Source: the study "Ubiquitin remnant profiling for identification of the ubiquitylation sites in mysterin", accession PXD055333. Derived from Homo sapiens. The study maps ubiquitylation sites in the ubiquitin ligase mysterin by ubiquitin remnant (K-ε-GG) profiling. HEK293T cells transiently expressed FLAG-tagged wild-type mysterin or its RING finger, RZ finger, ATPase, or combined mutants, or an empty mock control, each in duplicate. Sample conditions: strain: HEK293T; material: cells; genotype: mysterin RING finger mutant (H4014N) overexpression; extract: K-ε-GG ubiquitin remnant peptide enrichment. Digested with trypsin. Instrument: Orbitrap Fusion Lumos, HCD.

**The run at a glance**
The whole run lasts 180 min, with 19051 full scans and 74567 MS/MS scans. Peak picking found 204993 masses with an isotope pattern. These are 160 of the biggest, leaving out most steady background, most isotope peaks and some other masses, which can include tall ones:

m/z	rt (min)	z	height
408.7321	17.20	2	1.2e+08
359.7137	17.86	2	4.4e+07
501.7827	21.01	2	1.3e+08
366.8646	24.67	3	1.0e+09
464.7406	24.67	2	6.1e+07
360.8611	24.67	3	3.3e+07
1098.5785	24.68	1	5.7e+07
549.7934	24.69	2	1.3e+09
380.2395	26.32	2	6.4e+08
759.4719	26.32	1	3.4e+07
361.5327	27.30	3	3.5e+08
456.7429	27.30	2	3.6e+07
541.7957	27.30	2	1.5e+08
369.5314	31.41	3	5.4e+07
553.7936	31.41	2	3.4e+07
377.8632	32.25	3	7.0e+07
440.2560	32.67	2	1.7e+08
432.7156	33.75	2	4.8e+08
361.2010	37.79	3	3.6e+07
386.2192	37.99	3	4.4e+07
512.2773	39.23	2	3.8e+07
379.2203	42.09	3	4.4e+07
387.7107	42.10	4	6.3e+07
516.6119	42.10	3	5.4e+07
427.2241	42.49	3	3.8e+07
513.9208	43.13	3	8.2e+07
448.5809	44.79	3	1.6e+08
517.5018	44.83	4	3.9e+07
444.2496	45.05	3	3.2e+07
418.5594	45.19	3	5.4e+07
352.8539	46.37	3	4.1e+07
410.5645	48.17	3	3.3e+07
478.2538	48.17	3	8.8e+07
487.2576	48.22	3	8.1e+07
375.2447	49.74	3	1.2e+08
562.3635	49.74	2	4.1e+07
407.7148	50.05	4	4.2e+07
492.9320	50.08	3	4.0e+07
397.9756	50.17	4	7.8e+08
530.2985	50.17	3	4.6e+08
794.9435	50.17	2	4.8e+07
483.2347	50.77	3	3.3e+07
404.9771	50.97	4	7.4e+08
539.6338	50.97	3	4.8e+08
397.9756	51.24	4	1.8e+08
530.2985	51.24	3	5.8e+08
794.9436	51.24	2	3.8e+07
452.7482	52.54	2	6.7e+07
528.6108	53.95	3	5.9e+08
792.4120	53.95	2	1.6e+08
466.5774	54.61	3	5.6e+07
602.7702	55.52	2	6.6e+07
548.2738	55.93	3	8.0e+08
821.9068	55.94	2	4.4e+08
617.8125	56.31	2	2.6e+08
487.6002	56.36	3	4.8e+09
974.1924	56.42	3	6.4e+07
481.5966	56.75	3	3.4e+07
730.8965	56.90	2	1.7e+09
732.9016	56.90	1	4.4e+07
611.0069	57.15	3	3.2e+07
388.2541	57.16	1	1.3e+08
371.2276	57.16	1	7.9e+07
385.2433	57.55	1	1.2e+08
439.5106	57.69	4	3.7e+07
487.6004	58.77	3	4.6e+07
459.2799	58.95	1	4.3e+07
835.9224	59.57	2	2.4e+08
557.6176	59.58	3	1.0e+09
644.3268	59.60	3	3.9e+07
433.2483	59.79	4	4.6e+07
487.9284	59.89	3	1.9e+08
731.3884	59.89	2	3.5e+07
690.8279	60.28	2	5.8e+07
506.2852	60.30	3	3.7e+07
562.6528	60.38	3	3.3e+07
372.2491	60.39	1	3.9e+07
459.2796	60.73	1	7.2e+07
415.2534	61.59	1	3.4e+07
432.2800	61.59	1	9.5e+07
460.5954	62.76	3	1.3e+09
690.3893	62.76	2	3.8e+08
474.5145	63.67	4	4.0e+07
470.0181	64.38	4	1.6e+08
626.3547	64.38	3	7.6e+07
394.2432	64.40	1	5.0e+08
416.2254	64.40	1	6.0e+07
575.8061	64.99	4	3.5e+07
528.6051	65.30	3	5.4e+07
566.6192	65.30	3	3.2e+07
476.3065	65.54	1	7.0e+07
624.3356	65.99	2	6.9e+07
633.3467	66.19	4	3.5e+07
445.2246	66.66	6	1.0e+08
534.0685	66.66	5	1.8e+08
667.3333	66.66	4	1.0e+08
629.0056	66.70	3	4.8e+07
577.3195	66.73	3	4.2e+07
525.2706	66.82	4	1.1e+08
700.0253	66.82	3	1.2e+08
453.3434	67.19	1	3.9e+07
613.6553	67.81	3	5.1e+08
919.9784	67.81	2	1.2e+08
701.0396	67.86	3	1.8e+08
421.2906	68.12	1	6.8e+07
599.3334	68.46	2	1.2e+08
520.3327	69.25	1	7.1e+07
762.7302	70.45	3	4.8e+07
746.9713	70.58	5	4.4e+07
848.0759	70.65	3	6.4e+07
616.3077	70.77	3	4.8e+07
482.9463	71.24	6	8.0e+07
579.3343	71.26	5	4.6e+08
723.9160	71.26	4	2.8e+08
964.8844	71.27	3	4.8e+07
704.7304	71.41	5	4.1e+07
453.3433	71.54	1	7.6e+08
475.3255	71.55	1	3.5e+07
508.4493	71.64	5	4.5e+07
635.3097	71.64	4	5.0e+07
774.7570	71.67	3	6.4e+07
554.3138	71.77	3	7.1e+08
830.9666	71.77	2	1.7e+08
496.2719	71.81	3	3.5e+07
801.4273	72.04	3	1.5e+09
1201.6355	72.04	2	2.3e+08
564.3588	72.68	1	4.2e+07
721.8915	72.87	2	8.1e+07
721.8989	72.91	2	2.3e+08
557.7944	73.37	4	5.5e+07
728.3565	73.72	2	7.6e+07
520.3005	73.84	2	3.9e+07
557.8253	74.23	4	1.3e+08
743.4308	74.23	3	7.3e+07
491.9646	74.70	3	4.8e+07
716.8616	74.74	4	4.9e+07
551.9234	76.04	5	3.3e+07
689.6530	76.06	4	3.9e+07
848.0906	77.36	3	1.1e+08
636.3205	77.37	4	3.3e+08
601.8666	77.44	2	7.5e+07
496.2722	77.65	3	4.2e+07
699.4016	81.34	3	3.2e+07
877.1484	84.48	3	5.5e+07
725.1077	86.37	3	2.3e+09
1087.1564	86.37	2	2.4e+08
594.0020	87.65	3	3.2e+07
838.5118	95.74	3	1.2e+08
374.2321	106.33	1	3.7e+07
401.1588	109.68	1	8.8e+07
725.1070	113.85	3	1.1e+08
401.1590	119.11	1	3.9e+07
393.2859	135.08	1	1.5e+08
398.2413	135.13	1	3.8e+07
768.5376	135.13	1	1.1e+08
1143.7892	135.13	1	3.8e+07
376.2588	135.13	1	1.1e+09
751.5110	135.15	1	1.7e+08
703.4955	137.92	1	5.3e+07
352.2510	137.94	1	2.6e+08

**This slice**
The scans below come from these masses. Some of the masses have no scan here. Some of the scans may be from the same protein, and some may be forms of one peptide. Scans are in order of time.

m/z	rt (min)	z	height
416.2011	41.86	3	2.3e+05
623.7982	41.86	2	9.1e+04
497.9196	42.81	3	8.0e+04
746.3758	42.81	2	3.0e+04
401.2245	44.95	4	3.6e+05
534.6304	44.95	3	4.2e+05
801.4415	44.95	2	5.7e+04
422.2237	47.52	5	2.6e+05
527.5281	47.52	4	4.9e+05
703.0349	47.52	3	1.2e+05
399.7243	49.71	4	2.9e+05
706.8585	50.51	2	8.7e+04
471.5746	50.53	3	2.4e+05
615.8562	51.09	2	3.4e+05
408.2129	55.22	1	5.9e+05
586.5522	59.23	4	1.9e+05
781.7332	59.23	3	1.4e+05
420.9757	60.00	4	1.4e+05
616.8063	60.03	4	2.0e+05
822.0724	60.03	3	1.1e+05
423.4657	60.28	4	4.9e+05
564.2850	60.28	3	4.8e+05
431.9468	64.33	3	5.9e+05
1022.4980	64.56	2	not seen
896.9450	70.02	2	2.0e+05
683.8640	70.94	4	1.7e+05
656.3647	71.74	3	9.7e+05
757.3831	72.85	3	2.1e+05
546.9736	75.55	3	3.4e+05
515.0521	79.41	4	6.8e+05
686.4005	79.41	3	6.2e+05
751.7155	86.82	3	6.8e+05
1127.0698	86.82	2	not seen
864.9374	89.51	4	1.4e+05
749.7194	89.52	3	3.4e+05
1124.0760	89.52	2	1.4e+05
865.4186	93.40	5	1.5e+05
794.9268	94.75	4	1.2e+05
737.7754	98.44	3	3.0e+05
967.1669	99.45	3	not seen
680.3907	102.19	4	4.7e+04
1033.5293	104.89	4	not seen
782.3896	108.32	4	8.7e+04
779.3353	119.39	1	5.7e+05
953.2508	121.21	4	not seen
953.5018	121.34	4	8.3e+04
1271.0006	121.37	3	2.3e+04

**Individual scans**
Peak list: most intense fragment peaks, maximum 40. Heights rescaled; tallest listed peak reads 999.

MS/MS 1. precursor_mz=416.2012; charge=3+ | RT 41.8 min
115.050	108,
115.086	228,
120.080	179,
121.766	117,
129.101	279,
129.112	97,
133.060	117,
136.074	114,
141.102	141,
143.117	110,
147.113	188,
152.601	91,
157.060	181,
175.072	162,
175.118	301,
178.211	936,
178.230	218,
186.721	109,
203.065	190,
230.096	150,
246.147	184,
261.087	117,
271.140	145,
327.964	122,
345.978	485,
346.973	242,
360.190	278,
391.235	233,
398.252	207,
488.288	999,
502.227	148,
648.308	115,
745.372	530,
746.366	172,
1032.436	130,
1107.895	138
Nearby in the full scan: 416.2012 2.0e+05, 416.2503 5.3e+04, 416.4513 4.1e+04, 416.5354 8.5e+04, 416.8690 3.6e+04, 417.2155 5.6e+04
Hits:
  SDGK(+114.04)PC(+57.02)PPFK	99%
From: Replication factor C subunit 4 (RFC4, P35249)
Annotated peaks: 120.080 = F immonium | 129.101 = y1-H2O | 147.113 = y1 | 175.072 = a2 | 203.065 = b2 | 391.235 = y3 | 488.288 = y4 | 502.227 = b4 | 745.372 = y6

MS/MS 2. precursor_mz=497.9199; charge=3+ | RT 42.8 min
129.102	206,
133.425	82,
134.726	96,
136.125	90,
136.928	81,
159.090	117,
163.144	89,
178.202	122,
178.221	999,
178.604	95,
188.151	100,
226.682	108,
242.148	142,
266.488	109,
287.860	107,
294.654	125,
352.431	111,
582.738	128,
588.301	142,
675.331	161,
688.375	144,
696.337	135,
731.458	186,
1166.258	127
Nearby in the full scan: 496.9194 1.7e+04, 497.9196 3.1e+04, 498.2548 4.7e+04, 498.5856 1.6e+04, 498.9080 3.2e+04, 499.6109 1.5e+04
Hits:
  K(+114.04)LFGQESGPSAEK	90%
From: FUN14 domain-containing protein 2 (FUNDC2, Q9BWH2)
Annotated peaks: 129.102 = y1-H2O | 294.654 = y6++ | 588.301 = y6 | 675.331 = y7 | 688.375 = b5

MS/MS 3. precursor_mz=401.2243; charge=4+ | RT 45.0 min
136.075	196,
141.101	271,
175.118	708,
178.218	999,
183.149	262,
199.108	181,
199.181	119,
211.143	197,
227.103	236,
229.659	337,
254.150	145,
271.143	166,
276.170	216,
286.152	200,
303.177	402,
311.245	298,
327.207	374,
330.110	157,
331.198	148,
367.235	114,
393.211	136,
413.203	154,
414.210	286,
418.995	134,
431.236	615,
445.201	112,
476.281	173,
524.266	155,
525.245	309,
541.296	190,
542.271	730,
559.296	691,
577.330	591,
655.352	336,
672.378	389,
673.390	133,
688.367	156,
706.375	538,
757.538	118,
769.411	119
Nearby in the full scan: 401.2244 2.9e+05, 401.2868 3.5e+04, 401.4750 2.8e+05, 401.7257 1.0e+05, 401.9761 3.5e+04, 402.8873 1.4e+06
Hits:
  FKPLSDK(+114.04)IQQQR	98%
From: Replication factor C subunit 4 (RFC4, P35249)
Annotated peaks: 175.118 = y1 | 183.149 = internal PL-CO | 211.143 = internal PL | 276.170 = b2 | 286.152 = y2-NH3 | 303.177 = y2 | 413.203 = internal PLSD | 414.210 = y3-NH3 | 431.236 = y3 | 445.201 = internal SDK(+114.04) | 542.271 = y4-NH3 | 559.296 = y4 | 655.352 = y5-NH3 | 672.378 = y5 | 688.367 = b6

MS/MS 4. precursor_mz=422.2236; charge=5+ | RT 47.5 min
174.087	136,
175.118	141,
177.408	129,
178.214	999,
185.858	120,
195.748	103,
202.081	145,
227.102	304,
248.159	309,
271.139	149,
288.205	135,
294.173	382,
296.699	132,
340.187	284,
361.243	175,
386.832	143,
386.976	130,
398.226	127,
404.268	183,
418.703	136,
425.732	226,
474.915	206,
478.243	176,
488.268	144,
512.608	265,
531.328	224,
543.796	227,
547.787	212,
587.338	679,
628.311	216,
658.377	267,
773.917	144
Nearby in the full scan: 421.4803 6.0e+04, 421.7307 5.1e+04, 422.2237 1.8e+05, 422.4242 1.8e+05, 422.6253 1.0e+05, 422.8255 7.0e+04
Hits:
  NSQK(+114.04)IDRLDGAHAPELTK	90%
From: Glutaredoxin-3 (GLRX3, O76003)
Annotated peaks: 174.087 = a2 | 202.081 = b2 | 248.159 = y2 | 294.173 = y5++ | 340.187 = internal PEL | 361.243 = y3 | 398.226 = y7++ | 474.915 = y13+++ | 512.608 = y14+++ | 587.338 = y5 | 658.377 = y6

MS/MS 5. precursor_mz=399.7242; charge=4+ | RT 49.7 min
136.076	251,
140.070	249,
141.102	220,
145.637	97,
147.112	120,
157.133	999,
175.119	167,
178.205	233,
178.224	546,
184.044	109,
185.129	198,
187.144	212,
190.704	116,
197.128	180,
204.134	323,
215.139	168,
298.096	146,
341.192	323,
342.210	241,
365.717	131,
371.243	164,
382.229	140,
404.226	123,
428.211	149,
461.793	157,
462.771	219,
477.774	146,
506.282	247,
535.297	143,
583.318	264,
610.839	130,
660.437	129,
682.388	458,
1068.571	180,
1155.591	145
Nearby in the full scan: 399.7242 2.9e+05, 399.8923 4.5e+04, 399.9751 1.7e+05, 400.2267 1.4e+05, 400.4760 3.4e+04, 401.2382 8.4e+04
Hits:
  AIETLSGK(+114.04)VELHGK	99%
From: Insulin-like growth factor 2 mRNA-binding protein 2 (IGF2BP2, Q9Y6M1)
Annotated peaks: 147.112 = y1 | 157.133 = a2 | 185.129 = b2 | 204.134 = y2 | 341.192 = y3 | 462.771 = y7++ | 583.318 = y5 | 682.388 = y6 | 1068.571 = y9

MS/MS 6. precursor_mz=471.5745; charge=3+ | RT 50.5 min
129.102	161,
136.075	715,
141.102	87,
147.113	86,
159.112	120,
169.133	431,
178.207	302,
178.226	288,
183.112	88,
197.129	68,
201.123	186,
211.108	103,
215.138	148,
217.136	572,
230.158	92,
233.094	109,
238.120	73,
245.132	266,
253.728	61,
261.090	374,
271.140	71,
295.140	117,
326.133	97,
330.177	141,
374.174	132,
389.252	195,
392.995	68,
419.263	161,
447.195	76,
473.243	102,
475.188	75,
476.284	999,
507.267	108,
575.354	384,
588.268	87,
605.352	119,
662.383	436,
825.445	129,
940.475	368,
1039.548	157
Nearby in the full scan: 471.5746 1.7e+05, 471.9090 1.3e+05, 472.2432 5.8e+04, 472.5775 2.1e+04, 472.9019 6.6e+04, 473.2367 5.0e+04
Hits:
  IMEVDYSVSK(+114.04)K	99%
From: Insulin-like growth factor 2 mRNA-binding protein 2 (IGF2BP2, Q9Y6M1)
Annotated peaks: 129.102 = y1-H2O | 136.075 = Y immonium | 147.113 = y1 | 217.136 = a2 | 233.094 = internal ME-CO | 245.132 = b2 | 261.090 = internal ME | 330.177 = internal SK(+114.04) | 374.174 = b3 | 389.252 = y2 | 473.243 = b4 | 475.188 = internal MEVD | 476.284 = y3 | 575.354 = y4 | 588.268 = b5 | 662.383 = y5 | 825.445 = y6 | 940.475 = y7 | 1039.548 = y8

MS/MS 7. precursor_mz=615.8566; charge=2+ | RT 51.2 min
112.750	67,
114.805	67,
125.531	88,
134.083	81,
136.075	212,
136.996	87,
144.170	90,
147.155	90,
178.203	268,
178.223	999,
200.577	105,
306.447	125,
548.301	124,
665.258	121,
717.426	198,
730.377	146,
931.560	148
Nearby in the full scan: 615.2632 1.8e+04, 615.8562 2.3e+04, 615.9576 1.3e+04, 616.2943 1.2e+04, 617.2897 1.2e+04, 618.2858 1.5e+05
Hits:
  EGLTIK(+114.04)NITK	45%
  EGLTIKNITK(+114.04)	15%
From: Insulin-like growth factor 2 mRNA-binding protein 2 (IGF2BP2, Q9Y6M1), if the peptide is right
Annotated peaks, taking the likeliest candidate: 717.426 = y5 | 931.560 = y7

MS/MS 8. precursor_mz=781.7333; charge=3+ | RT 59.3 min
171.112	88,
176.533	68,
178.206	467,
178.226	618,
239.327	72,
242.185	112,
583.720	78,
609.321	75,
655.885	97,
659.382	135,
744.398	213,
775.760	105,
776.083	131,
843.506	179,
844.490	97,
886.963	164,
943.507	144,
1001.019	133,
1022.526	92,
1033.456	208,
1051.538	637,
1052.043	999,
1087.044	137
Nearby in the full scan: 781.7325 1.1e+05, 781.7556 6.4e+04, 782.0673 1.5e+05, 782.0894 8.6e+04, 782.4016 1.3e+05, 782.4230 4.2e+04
Hits:
  AVEEEDKMTPEQLAIK(+114.04)NVGK	85%
  AVEEEDKMTPEQLAIKNVGK(+114.04)	5%
From: 26S proteasome non-ATPase regulatory subunit 14 (PSMD14, O00487)
Annotated peaks, taking the likeliest candidate: 171.112 = b2 | 655.885 = y11++ | 659.382 = y5 | 843.506 = y7 | 1022.526 = y17++ | 1033.456 = b9 | 1087.044 = y18++

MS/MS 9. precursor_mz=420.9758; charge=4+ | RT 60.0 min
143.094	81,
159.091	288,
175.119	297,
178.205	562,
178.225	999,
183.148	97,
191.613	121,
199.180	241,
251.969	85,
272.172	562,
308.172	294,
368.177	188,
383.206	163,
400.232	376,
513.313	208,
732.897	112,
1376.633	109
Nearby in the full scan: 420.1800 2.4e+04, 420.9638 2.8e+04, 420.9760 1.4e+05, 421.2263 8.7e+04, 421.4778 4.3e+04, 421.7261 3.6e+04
Hits:
  MVHAIK(+114.04)MGWIQPR	90%
From: Ribosome biogenesis protein BOP1 (BOP1, Q14137)
Annotated peaks: 159.091 = W immonium | 175.119 = y1 | 272.172 = y2 | 308.172 = internal VHA | 368.177 = b3 | 383.206 = y3-NH3 | 400.232 = y3 | 513.313 = y4

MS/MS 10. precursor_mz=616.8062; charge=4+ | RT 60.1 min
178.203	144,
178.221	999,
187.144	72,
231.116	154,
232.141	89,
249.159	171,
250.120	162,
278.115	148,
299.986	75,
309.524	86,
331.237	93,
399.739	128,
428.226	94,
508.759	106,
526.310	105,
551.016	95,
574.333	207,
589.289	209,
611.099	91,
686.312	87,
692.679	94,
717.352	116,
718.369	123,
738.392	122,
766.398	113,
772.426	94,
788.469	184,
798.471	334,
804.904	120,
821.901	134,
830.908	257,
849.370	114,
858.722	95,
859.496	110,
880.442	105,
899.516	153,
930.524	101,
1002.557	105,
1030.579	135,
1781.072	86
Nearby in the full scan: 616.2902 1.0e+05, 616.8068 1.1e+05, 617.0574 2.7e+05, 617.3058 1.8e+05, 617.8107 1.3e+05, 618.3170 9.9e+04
Hits:
  NYNK(+114.04)AVEEEDKMTPEQLAIK	90%
From: 26S proteasome non-ATPase regulatory subunit 14 (PSMD14, O00487)
Annotated peaks: 250.120 = a2 | 278.115 = b2 | 331.237 = y3 | 399.739 = y7++ | 428.226 = internal NK(+114.04)A | 766.398 = y13++ | 798.471 = y7 | 821.901 = y14-H2O++ | 830.908 = y14++ | 880.442 = y15++ | 899.516 = y8 | 1030.579 = y9

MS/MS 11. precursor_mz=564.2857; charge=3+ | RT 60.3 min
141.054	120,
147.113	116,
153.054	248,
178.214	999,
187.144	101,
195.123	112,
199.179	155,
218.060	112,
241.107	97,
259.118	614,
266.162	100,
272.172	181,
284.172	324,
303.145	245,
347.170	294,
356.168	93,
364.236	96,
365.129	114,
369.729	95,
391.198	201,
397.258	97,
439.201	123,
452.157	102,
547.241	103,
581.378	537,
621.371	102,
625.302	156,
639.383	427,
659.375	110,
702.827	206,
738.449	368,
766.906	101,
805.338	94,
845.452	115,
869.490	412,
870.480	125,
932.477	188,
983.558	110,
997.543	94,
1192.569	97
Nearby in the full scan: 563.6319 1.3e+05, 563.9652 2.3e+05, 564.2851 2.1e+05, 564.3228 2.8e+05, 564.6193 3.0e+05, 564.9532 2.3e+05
Hits:
  C(+57.02)GFSK(+114.04)QMVEILHK	99%
From: Glutaredoxin-3 (GLRX3, O76003)
Annotated peaks: 147.113 = y1 | 218.060 = b2 | 266.162 = y2-H2O | 284.172 = y2 | 364.236 = internal ILH | 365.129 = b3 | 369.729 = y6++ | 397.258 = y3 | 452.157 = b4 | 621.371 = y5-H2O | 639.383 = y5 | 738.449 = y6 | 805.338 = b6-NH3 | 869.490 = y7 | 997.543 = y8

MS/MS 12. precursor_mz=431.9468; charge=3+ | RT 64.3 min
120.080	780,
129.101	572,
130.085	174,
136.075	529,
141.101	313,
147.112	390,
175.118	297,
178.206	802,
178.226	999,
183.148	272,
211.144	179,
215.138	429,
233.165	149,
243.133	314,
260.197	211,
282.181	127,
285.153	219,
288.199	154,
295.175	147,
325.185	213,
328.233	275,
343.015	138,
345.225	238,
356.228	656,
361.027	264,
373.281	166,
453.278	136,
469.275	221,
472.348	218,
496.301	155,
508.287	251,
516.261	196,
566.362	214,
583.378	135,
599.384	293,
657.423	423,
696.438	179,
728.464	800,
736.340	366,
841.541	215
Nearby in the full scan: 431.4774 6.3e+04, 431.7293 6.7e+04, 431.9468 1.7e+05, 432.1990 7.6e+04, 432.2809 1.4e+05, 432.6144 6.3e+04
Hits:
  K(+114.04)LPLAGQVLLK	99%
From: Insulin-like growth factor 2 mRNA-binding protein 2 (IGF2BP2, Q9Y6M1)
Annotated peaks: 129.101 = y1-H2O | 130.085 = y1-NH3 | 147.112 = y1 | 260.197 = y2 | 282.181 = internal PLA | 285.153 = internal GQV | 328.233 = a2 | 356.228 = b2 | 373.281 = y3 | 453.278 = b3 | 472.348 = y4 | 566.362 = b4 | 583.378 = y5-NH3 | 657.423 = y6 | 728.464 = y7 | 841.541 = y8

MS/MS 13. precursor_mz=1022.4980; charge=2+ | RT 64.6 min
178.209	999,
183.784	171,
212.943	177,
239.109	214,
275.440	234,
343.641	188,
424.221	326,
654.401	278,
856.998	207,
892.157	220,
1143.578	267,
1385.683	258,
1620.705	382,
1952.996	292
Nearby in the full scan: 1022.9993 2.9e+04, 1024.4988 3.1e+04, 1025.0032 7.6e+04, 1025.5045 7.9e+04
Hits:
  ELEASEELDTIC(+57.02)PK(+114.04)APK	45%
  ELEASEELDTIC(+57.02)PKAPK(+114.04)	10%
From: Glutaredoxin-3 (GLRX3, O76003), if the peptide is right
Annotated peaks, taking the likeliest candidate: 654.401 = y5 | 1143.578 = y9 | 1385.683 = y11

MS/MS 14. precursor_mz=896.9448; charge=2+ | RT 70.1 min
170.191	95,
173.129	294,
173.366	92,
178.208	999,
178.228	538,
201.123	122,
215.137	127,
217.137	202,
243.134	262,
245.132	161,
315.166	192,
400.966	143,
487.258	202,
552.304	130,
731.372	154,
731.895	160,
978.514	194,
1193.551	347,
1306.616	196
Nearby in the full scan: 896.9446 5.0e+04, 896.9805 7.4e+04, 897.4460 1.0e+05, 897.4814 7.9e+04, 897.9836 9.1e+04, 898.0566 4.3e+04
Hits:
  MILEIMQK(+114.04)EADETK	75%
  MILEIMQKEADETK(+114.04)	15%
From: Insulin-like growth factor 2 mRNA-binding protein 2 (IGF2BP2, Q9Y6M1)
Annotated peaks, taking the likeliest candidate: 217.137 = a2 | 245.132 = b2 | 487.258 = b4 | 731.372 = b6 | 1193.551 = y9 | 1306.616 = y10

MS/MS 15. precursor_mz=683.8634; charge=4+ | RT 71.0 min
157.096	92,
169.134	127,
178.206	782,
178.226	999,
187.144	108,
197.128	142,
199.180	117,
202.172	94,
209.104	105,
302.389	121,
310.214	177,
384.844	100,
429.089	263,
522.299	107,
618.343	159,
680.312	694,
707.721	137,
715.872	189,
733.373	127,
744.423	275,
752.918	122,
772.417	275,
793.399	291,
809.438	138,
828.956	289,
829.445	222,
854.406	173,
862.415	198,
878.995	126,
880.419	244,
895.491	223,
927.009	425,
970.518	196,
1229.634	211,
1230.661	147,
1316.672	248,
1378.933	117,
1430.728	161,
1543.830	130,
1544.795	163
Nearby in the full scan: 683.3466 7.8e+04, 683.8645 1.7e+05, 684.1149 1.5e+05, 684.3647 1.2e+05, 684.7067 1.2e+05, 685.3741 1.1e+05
Hits:
  AHQGTGAGISPVILNSGEGK(+114.04)EVDILR	90%
From: mRNA-decapping enzyme 1B (DCP1B, Q8IZD4)
Annotated peaks: 169.134 = internal PV-CO | 197.128 = internal PV | 209.104 = b2 | 310.214 = internal PVI | 522.299 = y8++ | 618.343 = y16+++ | 680.312 = b8 | 715.872 = y12++ | 744.423 = y6 | 772.417 = y13++ | 793.399 = b9 | 828.956 = y14++ | 862.415 = b10-H2O | 880.419 = b10 | 927.009 = y16++ | 970.518 = y17++ | 1229.634 = y10 | 1316.672 = y11 | 1430.728 = y12 | 1543.830 = y13

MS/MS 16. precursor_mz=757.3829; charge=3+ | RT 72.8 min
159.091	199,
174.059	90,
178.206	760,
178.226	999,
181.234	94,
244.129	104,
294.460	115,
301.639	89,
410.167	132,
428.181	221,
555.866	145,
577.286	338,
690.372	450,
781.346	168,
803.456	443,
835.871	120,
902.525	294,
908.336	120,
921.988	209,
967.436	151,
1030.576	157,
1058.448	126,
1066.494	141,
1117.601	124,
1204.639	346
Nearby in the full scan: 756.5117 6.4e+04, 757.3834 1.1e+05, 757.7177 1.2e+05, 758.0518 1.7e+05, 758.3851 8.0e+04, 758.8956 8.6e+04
Hits:
  DPSQPQQWVSSQVLLC(+57.02)K(+114.04)R	99%
From: Transmembrane protein 201 (TMEM201, Q5SNT2)
Annotated peaks: 159.091 = W immonium | 410.167 = b4-H2O | 428.181 = b4 | 577.286 = y3 | 690.372 = y4 | 781.346 = b7 | 803.456 = y5 | 902.525 = y6 | 921.988 = y14++ | 967.436 = b8 | 1030.576 = y7 | 1066.494 = b9 | 1117.601 = y8 | 1204.639 = y9

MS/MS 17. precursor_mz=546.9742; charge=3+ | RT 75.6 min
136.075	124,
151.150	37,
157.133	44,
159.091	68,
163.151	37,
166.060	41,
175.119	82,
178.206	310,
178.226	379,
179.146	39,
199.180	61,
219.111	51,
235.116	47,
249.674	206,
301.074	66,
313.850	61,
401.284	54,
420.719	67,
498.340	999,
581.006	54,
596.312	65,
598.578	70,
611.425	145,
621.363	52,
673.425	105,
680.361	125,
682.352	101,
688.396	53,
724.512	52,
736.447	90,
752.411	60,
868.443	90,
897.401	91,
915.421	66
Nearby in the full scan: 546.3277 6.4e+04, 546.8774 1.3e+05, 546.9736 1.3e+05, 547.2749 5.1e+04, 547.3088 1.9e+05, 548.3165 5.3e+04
Hits:
  ELK(+114.04)EN(+0.98)GELLPILR	75%
From: Glutaredoxin-3 (GLRX3, O76003), if the peptide is right
Annotated peaks: 175.119 = y1 | 249.674 = y4++ | 401.284 = y3 | 498.340 = y4 | 611.425 = y5 | 724.512 = y6 | 897.401 = b7-H2O

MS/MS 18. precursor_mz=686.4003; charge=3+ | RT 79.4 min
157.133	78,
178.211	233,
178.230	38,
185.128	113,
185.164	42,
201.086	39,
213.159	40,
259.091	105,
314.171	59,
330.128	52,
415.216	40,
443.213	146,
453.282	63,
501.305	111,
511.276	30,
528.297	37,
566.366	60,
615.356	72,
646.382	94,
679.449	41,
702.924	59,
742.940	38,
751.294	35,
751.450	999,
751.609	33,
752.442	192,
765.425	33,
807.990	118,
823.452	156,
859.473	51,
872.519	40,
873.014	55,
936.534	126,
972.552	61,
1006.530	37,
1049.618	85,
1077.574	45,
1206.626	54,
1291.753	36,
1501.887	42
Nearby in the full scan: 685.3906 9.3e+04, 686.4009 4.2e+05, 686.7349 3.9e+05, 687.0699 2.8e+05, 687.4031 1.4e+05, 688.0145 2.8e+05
Hits:
  LAEEIPLK(+114.04)ILAHNGLVGR	99%
From: Insulin-like growth factor 2 mRNA-binding protein 2 (IGF2BP2, Q9Y6M1)
Annotated peaks: 157.133 = a2 | 185.128 = b2 | 185.164 = internal LV-CO | 201.086 = internal AE | 213.159 = internal LV | 259.091 = internal EE | 314.171 = b3 | 330.128 = internal AEE | 415.216 = a4 | 443.213 = b4 | 453.282 = internal PLK(+114.04) | 566.366 = internal IPLK(+114.04) | 615.356 = y6 | 646.382 = y11++ | 679.449 = internal PLK(+114.04)IL | 702.924 = y12++ | 742.940 = y13-NH3++ | 751.450 = y13++ | 807.990 = y14++ | 823.452 = y8 | 872.519 = y15++ | 873.014 = y15++ isotope | 936.534 = y9 | 972.552 = y17++ | 1049.618 = y10 | 1291.753 = y11 | 1501.887 = y13

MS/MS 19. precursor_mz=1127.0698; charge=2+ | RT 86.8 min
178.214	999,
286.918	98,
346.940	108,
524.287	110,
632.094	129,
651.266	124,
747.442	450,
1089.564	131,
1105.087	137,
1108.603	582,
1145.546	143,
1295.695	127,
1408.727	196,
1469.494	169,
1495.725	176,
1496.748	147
Hits:
  (-17.03)-QGLK(+114.04)AYSNWPTYPQLYVK	60%
From: Glutaredoxin-3 (GLRX3, O76003), if the peptide is right
Annotated peaks: 524.287 = b4 | 747.442 = y6 | 1108.603 = y9 | 1145.546 = b9 | 1408.727 = y11

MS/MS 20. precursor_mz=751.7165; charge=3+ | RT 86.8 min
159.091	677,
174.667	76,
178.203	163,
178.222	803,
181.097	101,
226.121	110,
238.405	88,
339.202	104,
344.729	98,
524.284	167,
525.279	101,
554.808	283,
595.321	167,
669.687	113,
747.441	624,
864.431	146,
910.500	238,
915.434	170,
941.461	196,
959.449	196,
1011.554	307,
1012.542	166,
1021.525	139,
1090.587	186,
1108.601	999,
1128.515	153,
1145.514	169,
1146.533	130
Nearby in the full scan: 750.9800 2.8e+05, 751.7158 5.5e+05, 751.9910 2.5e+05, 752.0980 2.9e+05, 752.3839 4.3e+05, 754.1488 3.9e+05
Hits:
  (-17.03)-QGLK(+114.04)AYSNWPTYPQLYVK	90%
From: Glutaredoxin-3 (GLRX3, O76003)
Annotated peaks: 159.091 = W immonium | 226.121 = internal PQ | 339.202 = internal PQL | 524.284 = b4 | 554.808 = y9++ | 595.321 = b5 | 747.441 = y6 | 910.500 = y7 | 1011.554 = y8 | 1090.587 = y9-H2O | 1108.601 = y9 | 1128.515 = b9-NH3

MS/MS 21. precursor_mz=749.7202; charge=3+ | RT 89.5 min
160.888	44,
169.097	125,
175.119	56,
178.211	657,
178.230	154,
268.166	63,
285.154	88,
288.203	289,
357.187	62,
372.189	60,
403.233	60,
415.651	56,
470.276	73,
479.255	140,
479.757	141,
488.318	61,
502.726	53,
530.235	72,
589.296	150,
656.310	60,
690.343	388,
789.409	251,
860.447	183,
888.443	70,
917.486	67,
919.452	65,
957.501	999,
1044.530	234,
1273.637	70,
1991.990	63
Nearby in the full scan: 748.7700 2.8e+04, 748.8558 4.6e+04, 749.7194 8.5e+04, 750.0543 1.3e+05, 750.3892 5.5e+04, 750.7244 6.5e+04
Hits:
  (+42.01)-MNK(+114.04)LYIGNLSPAVTADDLR	99%
From: Insulin-like growth factor 2 mRNA-binding protein 2 (IGF2BP2, Q9Y6M1)
Annotated peaks: 169.097 = internal PA | 175.119 = y1 | 268.166 = internal PAV | 285.154 = internal IGN | 288.203 = y2 | 357.187 = internal NK(+114.04) | 372.189 = internal GNLS | 403.233 = y3 | 470.276 = internal NK(+114.04)L | 479.255 = y9++ | 479.757 = y9++ isotope | 530.235 = b3 | 589.296 = y5 | 690.343 = y6 | 789.409 = y7 | 860.447 = y8 | 957.501 = y9 | 1044.530 = y10 | 1273.637 = b10-NH3

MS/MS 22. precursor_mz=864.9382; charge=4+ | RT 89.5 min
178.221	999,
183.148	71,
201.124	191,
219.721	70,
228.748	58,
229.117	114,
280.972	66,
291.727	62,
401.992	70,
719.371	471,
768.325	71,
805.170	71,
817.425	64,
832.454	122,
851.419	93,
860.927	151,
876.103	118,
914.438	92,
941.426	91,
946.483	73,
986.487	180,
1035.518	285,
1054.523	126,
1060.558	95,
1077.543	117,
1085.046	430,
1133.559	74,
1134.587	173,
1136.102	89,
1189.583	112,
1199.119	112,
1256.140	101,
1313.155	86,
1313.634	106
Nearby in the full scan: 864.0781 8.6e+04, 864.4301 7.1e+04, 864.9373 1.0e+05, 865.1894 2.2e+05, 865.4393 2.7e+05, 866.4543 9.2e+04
Hits:
  DLIDEGHAATQLVNQLHDVVVENNLSDK(+114.04)QK	85%
  DLIDEGHAATQLVNQLHDVVVENNLSDKQK(+114.04)	5%
From: Replication factor C subunit 4 (RFC4, P35249)
Annotated peaks, taking the likeliest candidate: 201.124 = a2 | 229.117 = b2 | 719.371 = y5 | 832.454 = y6 | 851.419 = b16-NH3++ | 860.927 = y14-H2O++ | 946.483 = y7 | 1035.518 = b19++ | 1060.558 = y8 | 1085.046 = b20++ | 1134.587 = b21++ | 1189.583 = y9 | 1199.119 = b22++ | 1256.140 = b23++ | 1313.155 = b24++

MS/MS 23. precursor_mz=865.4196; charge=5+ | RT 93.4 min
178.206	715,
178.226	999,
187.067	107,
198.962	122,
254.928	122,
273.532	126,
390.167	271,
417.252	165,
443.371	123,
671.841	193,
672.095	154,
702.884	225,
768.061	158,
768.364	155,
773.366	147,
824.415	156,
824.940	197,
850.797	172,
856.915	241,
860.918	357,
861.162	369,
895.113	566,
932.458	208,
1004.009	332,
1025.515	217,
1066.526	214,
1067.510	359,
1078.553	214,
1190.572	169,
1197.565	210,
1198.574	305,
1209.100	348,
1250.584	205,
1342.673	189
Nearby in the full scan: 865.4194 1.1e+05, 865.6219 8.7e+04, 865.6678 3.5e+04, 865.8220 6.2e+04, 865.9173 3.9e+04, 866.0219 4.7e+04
Hits:
  LQSGQFGDVGFNPYEPAVDFFSGDVMIHPVTNRPADK(+114.04)R via the M+1 peak	55%
From: Ribosome biogenesis protein BOP1 (BOP1, Q14137), if the peptide is right
Annotated peaks: 390.167 = internal PYE | 417.252 = y2 | 702.884 = y11++ | 824.940 = y13++ | 895.113 = y23+++ | 932.458 = b9 | 1004.009 = y17++ | 1250.584 = b12

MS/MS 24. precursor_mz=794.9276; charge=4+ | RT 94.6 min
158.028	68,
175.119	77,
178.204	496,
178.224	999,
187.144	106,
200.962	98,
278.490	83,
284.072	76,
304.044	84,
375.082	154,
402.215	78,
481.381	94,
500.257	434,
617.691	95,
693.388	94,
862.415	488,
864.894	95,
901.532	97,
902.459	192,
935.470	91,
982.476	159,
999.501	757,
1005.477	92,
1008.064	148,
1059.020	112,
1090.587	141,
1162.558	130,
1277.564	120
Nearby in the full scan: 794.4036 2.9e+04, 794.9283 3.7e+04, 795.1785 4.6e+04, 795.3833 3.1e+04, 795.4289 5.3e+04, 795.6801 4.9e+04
Hits:
  K(+114.04)LPLAGQVLLKSGYAFVDYPDQNWAIR	40%
  KLPLAGQVLLK(+114.04)SGYAFVDYPDQNWAIR	15%
From: Insulin-like growth factor 2 mRNA-binding protein 2 (IGF2BP2, Q9Y6M1), if the peptide is right
Annotated peaks, taking the likeliest candidate: 175.119 = y1 | 500.257 = y8++ | 902.459 = y7 | 982.476 = y8-NH3 | 999.501 = y8 | 1008.064 = b18++ | 1162.558 = y9

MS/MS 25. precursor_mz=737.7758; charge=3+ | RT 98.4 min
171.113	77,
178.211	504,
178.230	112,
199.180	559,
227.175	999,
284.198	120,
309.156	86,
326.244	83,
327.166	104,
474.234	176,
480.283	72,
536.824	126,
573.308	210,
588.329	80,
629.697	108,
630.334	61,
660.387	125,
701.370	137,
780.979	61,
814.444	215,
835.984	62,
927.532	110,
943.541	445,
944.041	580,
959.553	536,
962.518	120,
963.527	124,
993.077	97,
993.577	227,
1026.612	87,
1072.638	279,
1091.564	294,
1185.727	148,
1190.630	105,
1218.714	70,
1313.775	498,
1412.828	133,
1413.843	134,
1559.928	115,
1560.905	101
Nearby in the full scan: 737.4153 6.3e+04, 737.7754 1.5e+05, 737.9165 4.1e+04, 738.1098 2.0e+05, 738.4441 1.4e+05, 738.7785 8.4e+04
Hits:
  ILVPTQFVGAIIGK(+114.04)EGLTIK	85%
From: Insulin-like growth factor 2 mRNA-binding protein 2 (IGF2BP2, Q9Y6M1)
Annotated peaks: 199.180 = a2 | 227.175 = b2 | 309.156 = internal PTQ-H2O | 326.244 = b3 | 327.166 = internal PTQ | 474.234 = internal PTQF | 480.283 = y8++ | 536.824 = y9++ | 573.308 = internal PTQFV | 660.387 = y6 | 835.984 = y15-NH3++ | 943.541 = y17++ | 944.041 = y17++ isotope | 959.553 = y8 | 993.077 = y18++ | 993.577 = y18++ isotope | 1026.612 = b10 | 1072.638 = y9 | 1185.727 = y10 | 1313.775 = y12 | 1412.828 = y13 | 1413.843 = y13 isotope | 1559.928 = y14
Likely interfering peptide: LGLVEFNILWNR/2 at m/z 737.42, with 171.113 = b2 | 284.198 = b3 | 588.329 = y4 | 962.518 = y7 | 1091.564 = y8 | 1190.630 = y9

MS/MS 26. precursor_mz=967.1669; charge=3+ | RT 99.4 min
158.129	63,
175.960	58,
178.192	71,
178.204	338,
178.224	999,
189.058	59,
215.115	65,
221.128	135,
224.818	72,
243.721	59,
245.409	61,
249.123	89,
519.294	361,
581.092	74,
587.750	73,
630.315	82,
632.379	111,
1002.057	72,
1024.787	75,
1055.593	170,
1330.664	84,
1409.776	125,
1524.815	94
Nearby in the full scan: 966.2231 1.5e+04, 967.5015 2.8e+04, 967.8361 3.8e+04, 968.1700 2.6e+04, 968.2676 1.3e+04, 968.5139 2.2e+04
Hits:
  TFTANQIDEIK(+114.04)DPSGLFYILPFQK	90%
From: Actin-related protein 6 (ACTR6, Q9GZN1)
Annotated peaks: 221.128 = a2 | 249.123 = b2 | 519.294 = y4 | 632.379 = y5 | 1055.593 = y8 | 1409.776 = y12 | 1524.815 = y13

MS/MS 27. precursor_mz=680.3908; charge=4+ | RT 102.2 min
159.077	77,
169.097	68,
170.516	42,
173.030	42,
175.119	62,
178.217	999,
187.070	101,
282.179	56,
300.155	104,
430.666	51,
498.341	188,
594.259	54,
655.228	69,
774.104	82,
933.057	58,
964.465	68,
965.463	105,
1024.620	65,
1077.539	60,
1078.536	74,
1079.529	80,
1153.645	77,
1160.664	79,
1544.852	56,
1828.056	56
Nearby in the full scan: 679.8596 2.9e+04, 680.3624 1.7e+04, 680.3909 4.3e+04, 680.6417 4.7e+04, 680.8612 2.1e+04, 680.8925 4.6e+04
Hits:
  GELVGGLDIVKELK(+114.04)ENGELLPILR	45%
  GELVGGLDIVK(+114.04)ELKENGELLPILR	45%
From: Glutaredoxin-3 (GLRX3, O76003)
Annotated peaks, taking the likeliest candidate: 159.077 = a2 | 175.119 = y1 | 187.070 = b2 | 300.155 = b3 | 498.341 = y4 | 774.104 = y20+++ | 933.057 = y15++ | 1024.620 = y9 | 1153.645 = y10 | 1160.664 = y20++

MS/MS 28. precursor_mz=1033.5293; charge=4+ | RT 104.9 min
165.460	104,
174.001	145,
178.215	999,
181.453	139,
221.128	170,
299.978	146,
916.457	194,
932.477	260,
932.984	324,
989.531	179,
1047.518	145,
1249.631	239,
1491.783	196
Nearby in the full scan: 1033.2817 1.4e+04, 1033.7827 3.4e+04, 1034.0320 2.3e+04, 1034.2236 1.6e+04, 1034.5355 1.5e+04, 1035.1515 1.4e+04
Hits:
  TFTANQIDEIKDPSGLFYILPFQK(+114.04)GYLVNWDVQR via the M+1 peak	40%
  TFTAN(+0.98)QIDEIKDPSGLFYILPFQK(+114.04)GYLVNWDVQR	15%
From: Actin-related protein 6 (ACTR6, Q9GZN1), if the peptide is right
Annotated peaks, taking the likeliest candidate: 221.128 = a2 | 916.457 = y7 | 932.477 = y14++ | 932.984 = y14++ isotope | 1249.631 = y10 | 1491.783 = y11

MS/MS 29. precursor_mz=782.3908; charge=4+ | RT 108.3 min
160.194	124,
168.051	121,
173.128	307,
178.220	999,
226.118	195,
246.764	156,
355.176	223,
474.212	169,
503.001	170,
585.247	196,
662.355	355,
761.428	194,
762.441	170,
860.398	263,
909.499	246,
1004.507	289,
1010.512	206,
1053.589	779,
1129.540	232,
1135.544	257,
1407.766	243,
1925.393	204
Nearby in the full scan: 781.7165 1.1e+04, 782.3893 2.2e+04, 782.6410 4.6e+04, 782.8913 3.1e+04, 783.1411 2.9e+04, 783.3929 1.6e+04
Hits:
  SLLVVHFWAPWAPQC(+57.02)AQMNEVMAELAK	60%
From: Glutaredoxin-3 (GLRX3, O76003), if the peptide is right
Annotated peaks: 173.128 = a2 | 226.118 = internal PQ | 355.176 = internal WAP | 585.247 = internal PQC(+57.02)AQ | 662.355 = y6 | 761.428 = y7 | 860.398 = y15++ | 1004.507 = y9 | 1053.589 = b9 | 1135.544 = y10 | 1407.766 = b12

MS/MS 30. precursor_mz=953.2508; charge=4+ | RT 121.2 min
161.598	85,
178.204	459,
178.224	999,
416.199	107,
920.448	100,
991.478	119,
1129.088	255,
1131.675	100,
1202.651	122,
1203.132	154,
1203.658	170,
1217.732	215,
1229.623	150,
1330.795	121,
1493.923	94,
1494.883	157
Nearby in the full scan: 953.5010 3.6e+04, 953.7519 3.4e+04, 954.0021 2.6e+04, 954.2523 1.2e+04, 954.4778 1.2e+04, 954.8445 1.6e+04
Hits:
  LGGGMPGLGQGPPTDAPAVDTAEQVYISSLALLK(+114.04)MLK	50%
  LGGGMPGLGQGPPTDAPAVDTAEQVYISSLALLKMLK(+114.04)	10%
From: 26S proteasome non-ATPase regulatory subunit 14 (PSMD14, O00487), if the peptide is right
Annotated peaks, taking the likeliest candidate: 416.199 = b5 | 1202.651 = y21++ | 1217.732 = y10 | 1330.795 = y11

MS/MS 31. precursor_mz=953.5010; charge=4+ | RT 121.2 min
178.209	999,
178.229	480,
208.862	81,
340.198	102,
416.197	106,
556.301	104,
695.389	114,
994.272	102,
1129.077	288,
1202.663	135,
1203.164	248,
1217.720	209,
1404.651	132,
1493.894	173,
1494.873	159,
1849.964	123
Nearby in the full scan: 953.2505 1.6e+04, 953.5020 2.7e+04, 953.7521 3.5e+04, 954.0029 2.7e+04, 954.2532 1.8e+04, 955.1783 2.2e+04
Hits:
  LGGGMPGLGQGPPTDAPAVDTAEQVYISSLALLK(+114.04)MLK via the M+1 peak	50%
  LGGGMPGLGQGPPTDAPAVDTAEQVYISSLALLKMLK(+114.04) via the M+1 peak	5%
From: 26S proteasome non-ATPase regulatory subunit 14 (PSMD14, O00487), if the peptide is right
Annotated peaks, taking the likeliest candidate: 416.197 = b5 | 1202.663 = y21++ | 1203.164 = y21++ isotope | 1217.720 = y10 | 1493.894 = y12

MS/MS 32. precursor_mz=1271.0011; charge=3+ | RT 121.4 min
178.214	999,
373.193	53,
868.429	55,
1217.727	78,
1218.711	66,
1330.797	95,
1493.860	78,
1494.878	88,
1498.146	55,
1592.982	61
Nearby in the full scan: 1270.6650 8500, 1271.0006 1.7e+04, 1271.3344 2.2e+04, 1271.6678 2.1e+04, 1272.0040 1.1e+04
Hits:
  LGGGMPGLGQGPPTDAPAVDTAEQVYISSLALLK(+114.04)MLK via the M+1 peak	55%
From: 26S proteasome non-ATPase regulatory subunit 14 (PSMD14, O00487), if the peptide is right
Annotated peaks: 868.429 = b10 | 1217.727 = y10 | 1330.797 = y11 | 1493.860 = y12

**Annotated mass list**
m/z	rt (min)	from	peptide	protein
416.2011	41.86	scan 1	SDGK(+114.04)PC(+57.02)PPFK	RFC4
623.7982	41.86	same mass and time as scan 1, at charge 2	SDGK(+114.04)PC(+57.02)PPFK	RFC4
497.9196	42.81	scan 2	K(+114.04)LFGQESGPSAEK	FUNDC2
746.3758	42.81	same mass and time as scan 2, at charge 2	K(+114.04)LFGQESGPSAEK	FUNDC2
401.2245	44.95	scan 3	FKPLSDK(+114.04)IQQQR	RFC4
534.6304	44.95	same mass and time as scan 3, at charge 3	FKPLSDK(+114.04)IQQQR	RFC4
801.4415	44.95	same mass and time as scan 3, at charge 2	FKPLSDK(+114.04)IQQQR	RFC4
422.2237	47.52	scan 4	NSQK(+114.04)IDRLDGAHAPELTK	GLRX3
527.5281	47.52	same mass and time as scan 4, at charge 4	NSQK(+114.04)IDRLDGAHAPELTK	GLRX3
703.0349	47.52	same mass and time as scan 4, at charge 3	NSQK(+114.04)IDRLDGAHAPELTK	GLRX3
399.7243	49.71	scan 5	AIETLSGK(+114.04)VELHGK	IGF2BP2
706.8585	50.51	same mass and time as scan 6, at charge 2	IMEVDYSVSK(+114.04)K	IGF2BP2
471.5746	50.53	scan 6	IMEVDYSVSK(+114.04)K	IGF2BP2
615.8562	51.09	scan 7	EGLTIK(+114.04)NITK (only a guess)	IGF2BP2, if the peptide is right
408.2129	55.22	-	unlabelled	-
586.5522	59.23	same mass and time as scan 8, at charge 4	AVEEEDKMTPEQLAIK(+114.04)NVGK (site uncertain)	PSMD14
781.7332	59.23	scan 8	AVEEEDKMTPEQLAIK(+114.04)NVGK (site uncertain)	PSMD14
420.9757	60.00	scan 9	MVHAIK(+114.04)MGWIQPR	BOP1
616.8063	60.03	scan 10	NYNK(+114.04)AVEEEDKMTPEQLAIK	PSMD14
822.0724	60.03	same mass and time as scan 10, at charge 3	NYNK(+114.04)AVEEEDKMTPEQLAIK	PSMD14
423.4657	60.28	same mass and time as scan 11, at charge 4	C(+57.02)GFSK(+114.04)QMVEILHK	GLRX3
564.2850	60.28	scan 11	C(+57.02)GFSK(+114.04)QMVEILHK	GLRX3
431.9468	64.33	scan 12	K(+114.04)LPLAGQVLLK	IGF2BP2
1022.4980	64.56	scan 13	ELEASEELDTIC(+57.02)PK(+114.04)APK (only a guess)	GLRX3, if the peptide is right
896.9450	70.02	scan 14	MILEIMQK(+114.04)EADETK (site uncertain)	IGF2BP2
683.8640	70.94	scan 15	AHQGTGAGISPVILNSGEGK(+114.04)EVDILR	DCP1B
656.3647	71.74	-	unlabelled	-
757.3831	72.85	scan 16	DPSQPQQWVSSQVLLC(+57.02)K(+114.04)R	TMEM201
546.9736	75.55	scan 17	ELK(+114.04)EN(+0.98)GELLPILR (uncertain)	GLRX3, if the peptide is right
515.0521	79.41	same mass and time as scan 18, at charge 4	LAEEIPLK(+114.04)ILAHNGLVGR	IGF2BP2
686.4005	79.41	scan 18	LAEEIPLK(+114.04)ILAHNGLVGR	IGF2BP2
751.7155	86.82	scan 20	(-17.03)-QGLK(+114.04)AYSNWPTYPQLYVK	GLRX3
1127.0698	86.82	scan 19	(-17.03)-QGLK(+114.04)AYSNWPTYPQLYVK (uncertain)	GLRX3, if the peptide is right
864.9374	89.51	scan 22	DLIDEGHAATQLVNQLHDVVVENNLSDK(+114.04)QK (site uncertain)	RFC4
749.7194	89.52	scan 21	(+42.01)-MNK(+114.04)LYIGNLSPAVTADDLR	IGF2BP2
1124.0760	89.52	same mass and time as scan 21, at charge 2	(+42.01)-MNK(+114.04)LYIGNLSPAVTADDLR	IGF2BP2
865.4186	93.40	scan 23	LQSGQFGDVGFNPYEPAVDFFSGDVMIHPVTNRPADK(+114.04)R via the M+1 peak (uncertain)	BOP1, if the peptide is right
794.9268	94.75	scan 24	K(+114.04)LPLAGQVLLKSGYAFVDYPDQNWAIR (only a guess)	IGF2BP2, if the peptide is right
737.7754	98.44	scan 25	ILVPTQFVGAIIGK(+114.04)EGLTIK	IGF2BP2
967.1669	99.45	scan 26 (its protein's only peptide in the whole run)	TFTANQIDEIK(+114.04)DPSGLFYILPFQK	ACTR6 (rests on one peptide)
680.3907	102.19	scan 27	GELVGGLDIVKELK(+114.04)ENGELLPILR (site uncertain)	GLRX3
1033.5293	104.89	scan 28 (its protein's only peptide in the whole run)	TFTANQIDEIKDPSGLFYILPFQK(+114.04)GYLVNWDVQR via the M+1 peak (only a guess)	ACTR6, if the peptide is right (rests on one peptide)
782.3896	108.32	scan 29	SLLVVHFWAPWAPQC(+57.02)AQMNEVMAELAK (uncertain)	GLRX3, if the peptide is right
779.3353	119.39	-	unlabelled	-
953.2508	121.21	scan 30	LGGGMPGLGQGPPTDAPAVDTAEQVYISSLALLK(+114.04)MLK (uncertain)	PSMD14, if the peptide is right
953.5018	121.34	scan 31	LGGGMPGLGQGPPTDAPAVDTAEQVYISSLALLK(+114.04)MLK via the M+1 peak (uncertain)	PSMD14, if the peptide is right
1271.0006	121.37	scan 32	LGGGMPGLGQGPPTDAPAVDTAEQVYISSLALLK(+114.04)MLK via the M+1 peak (uncertain)	PSMD14, if the peptide is right

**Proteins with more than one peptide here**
- Scans 1, 3 and 22: 3 peptides of Replication factor C subunit 4 (RFC4, P35249). These scans cover residues 136-145, 199-210 and 295-324 of its 363 residues.
- Scans 4, 11, 20 and 27: 4 peptides of Glutaredoxin-3 (GLRX3, O76003). These scans cover residues 93-110, 159-171 and 291-332 of its 335 residues. Scans 13, 17, 19 and 29 may belong here too.
- Scans 5, 6, 12, 14, 18, 21 and 25: 7 peptides of Insulin-like growth factor 2 mRNA-binding protein 2 (IGF2BP2, Q9Y6M1). These scans cover residues 2-20, 27-37, 54-78, 198-217 and 257-288 of its 599 residues. Scans 7 and 24 may belong here too.
- Scans 8 and 10: 2 peptides of 26S proteasome non-ATPase regulatory subunit 14 (PSMD14, O00487). These scans cover residues 254-277 of its 310 residues. Scans 30, 31 and 32 may belong here too.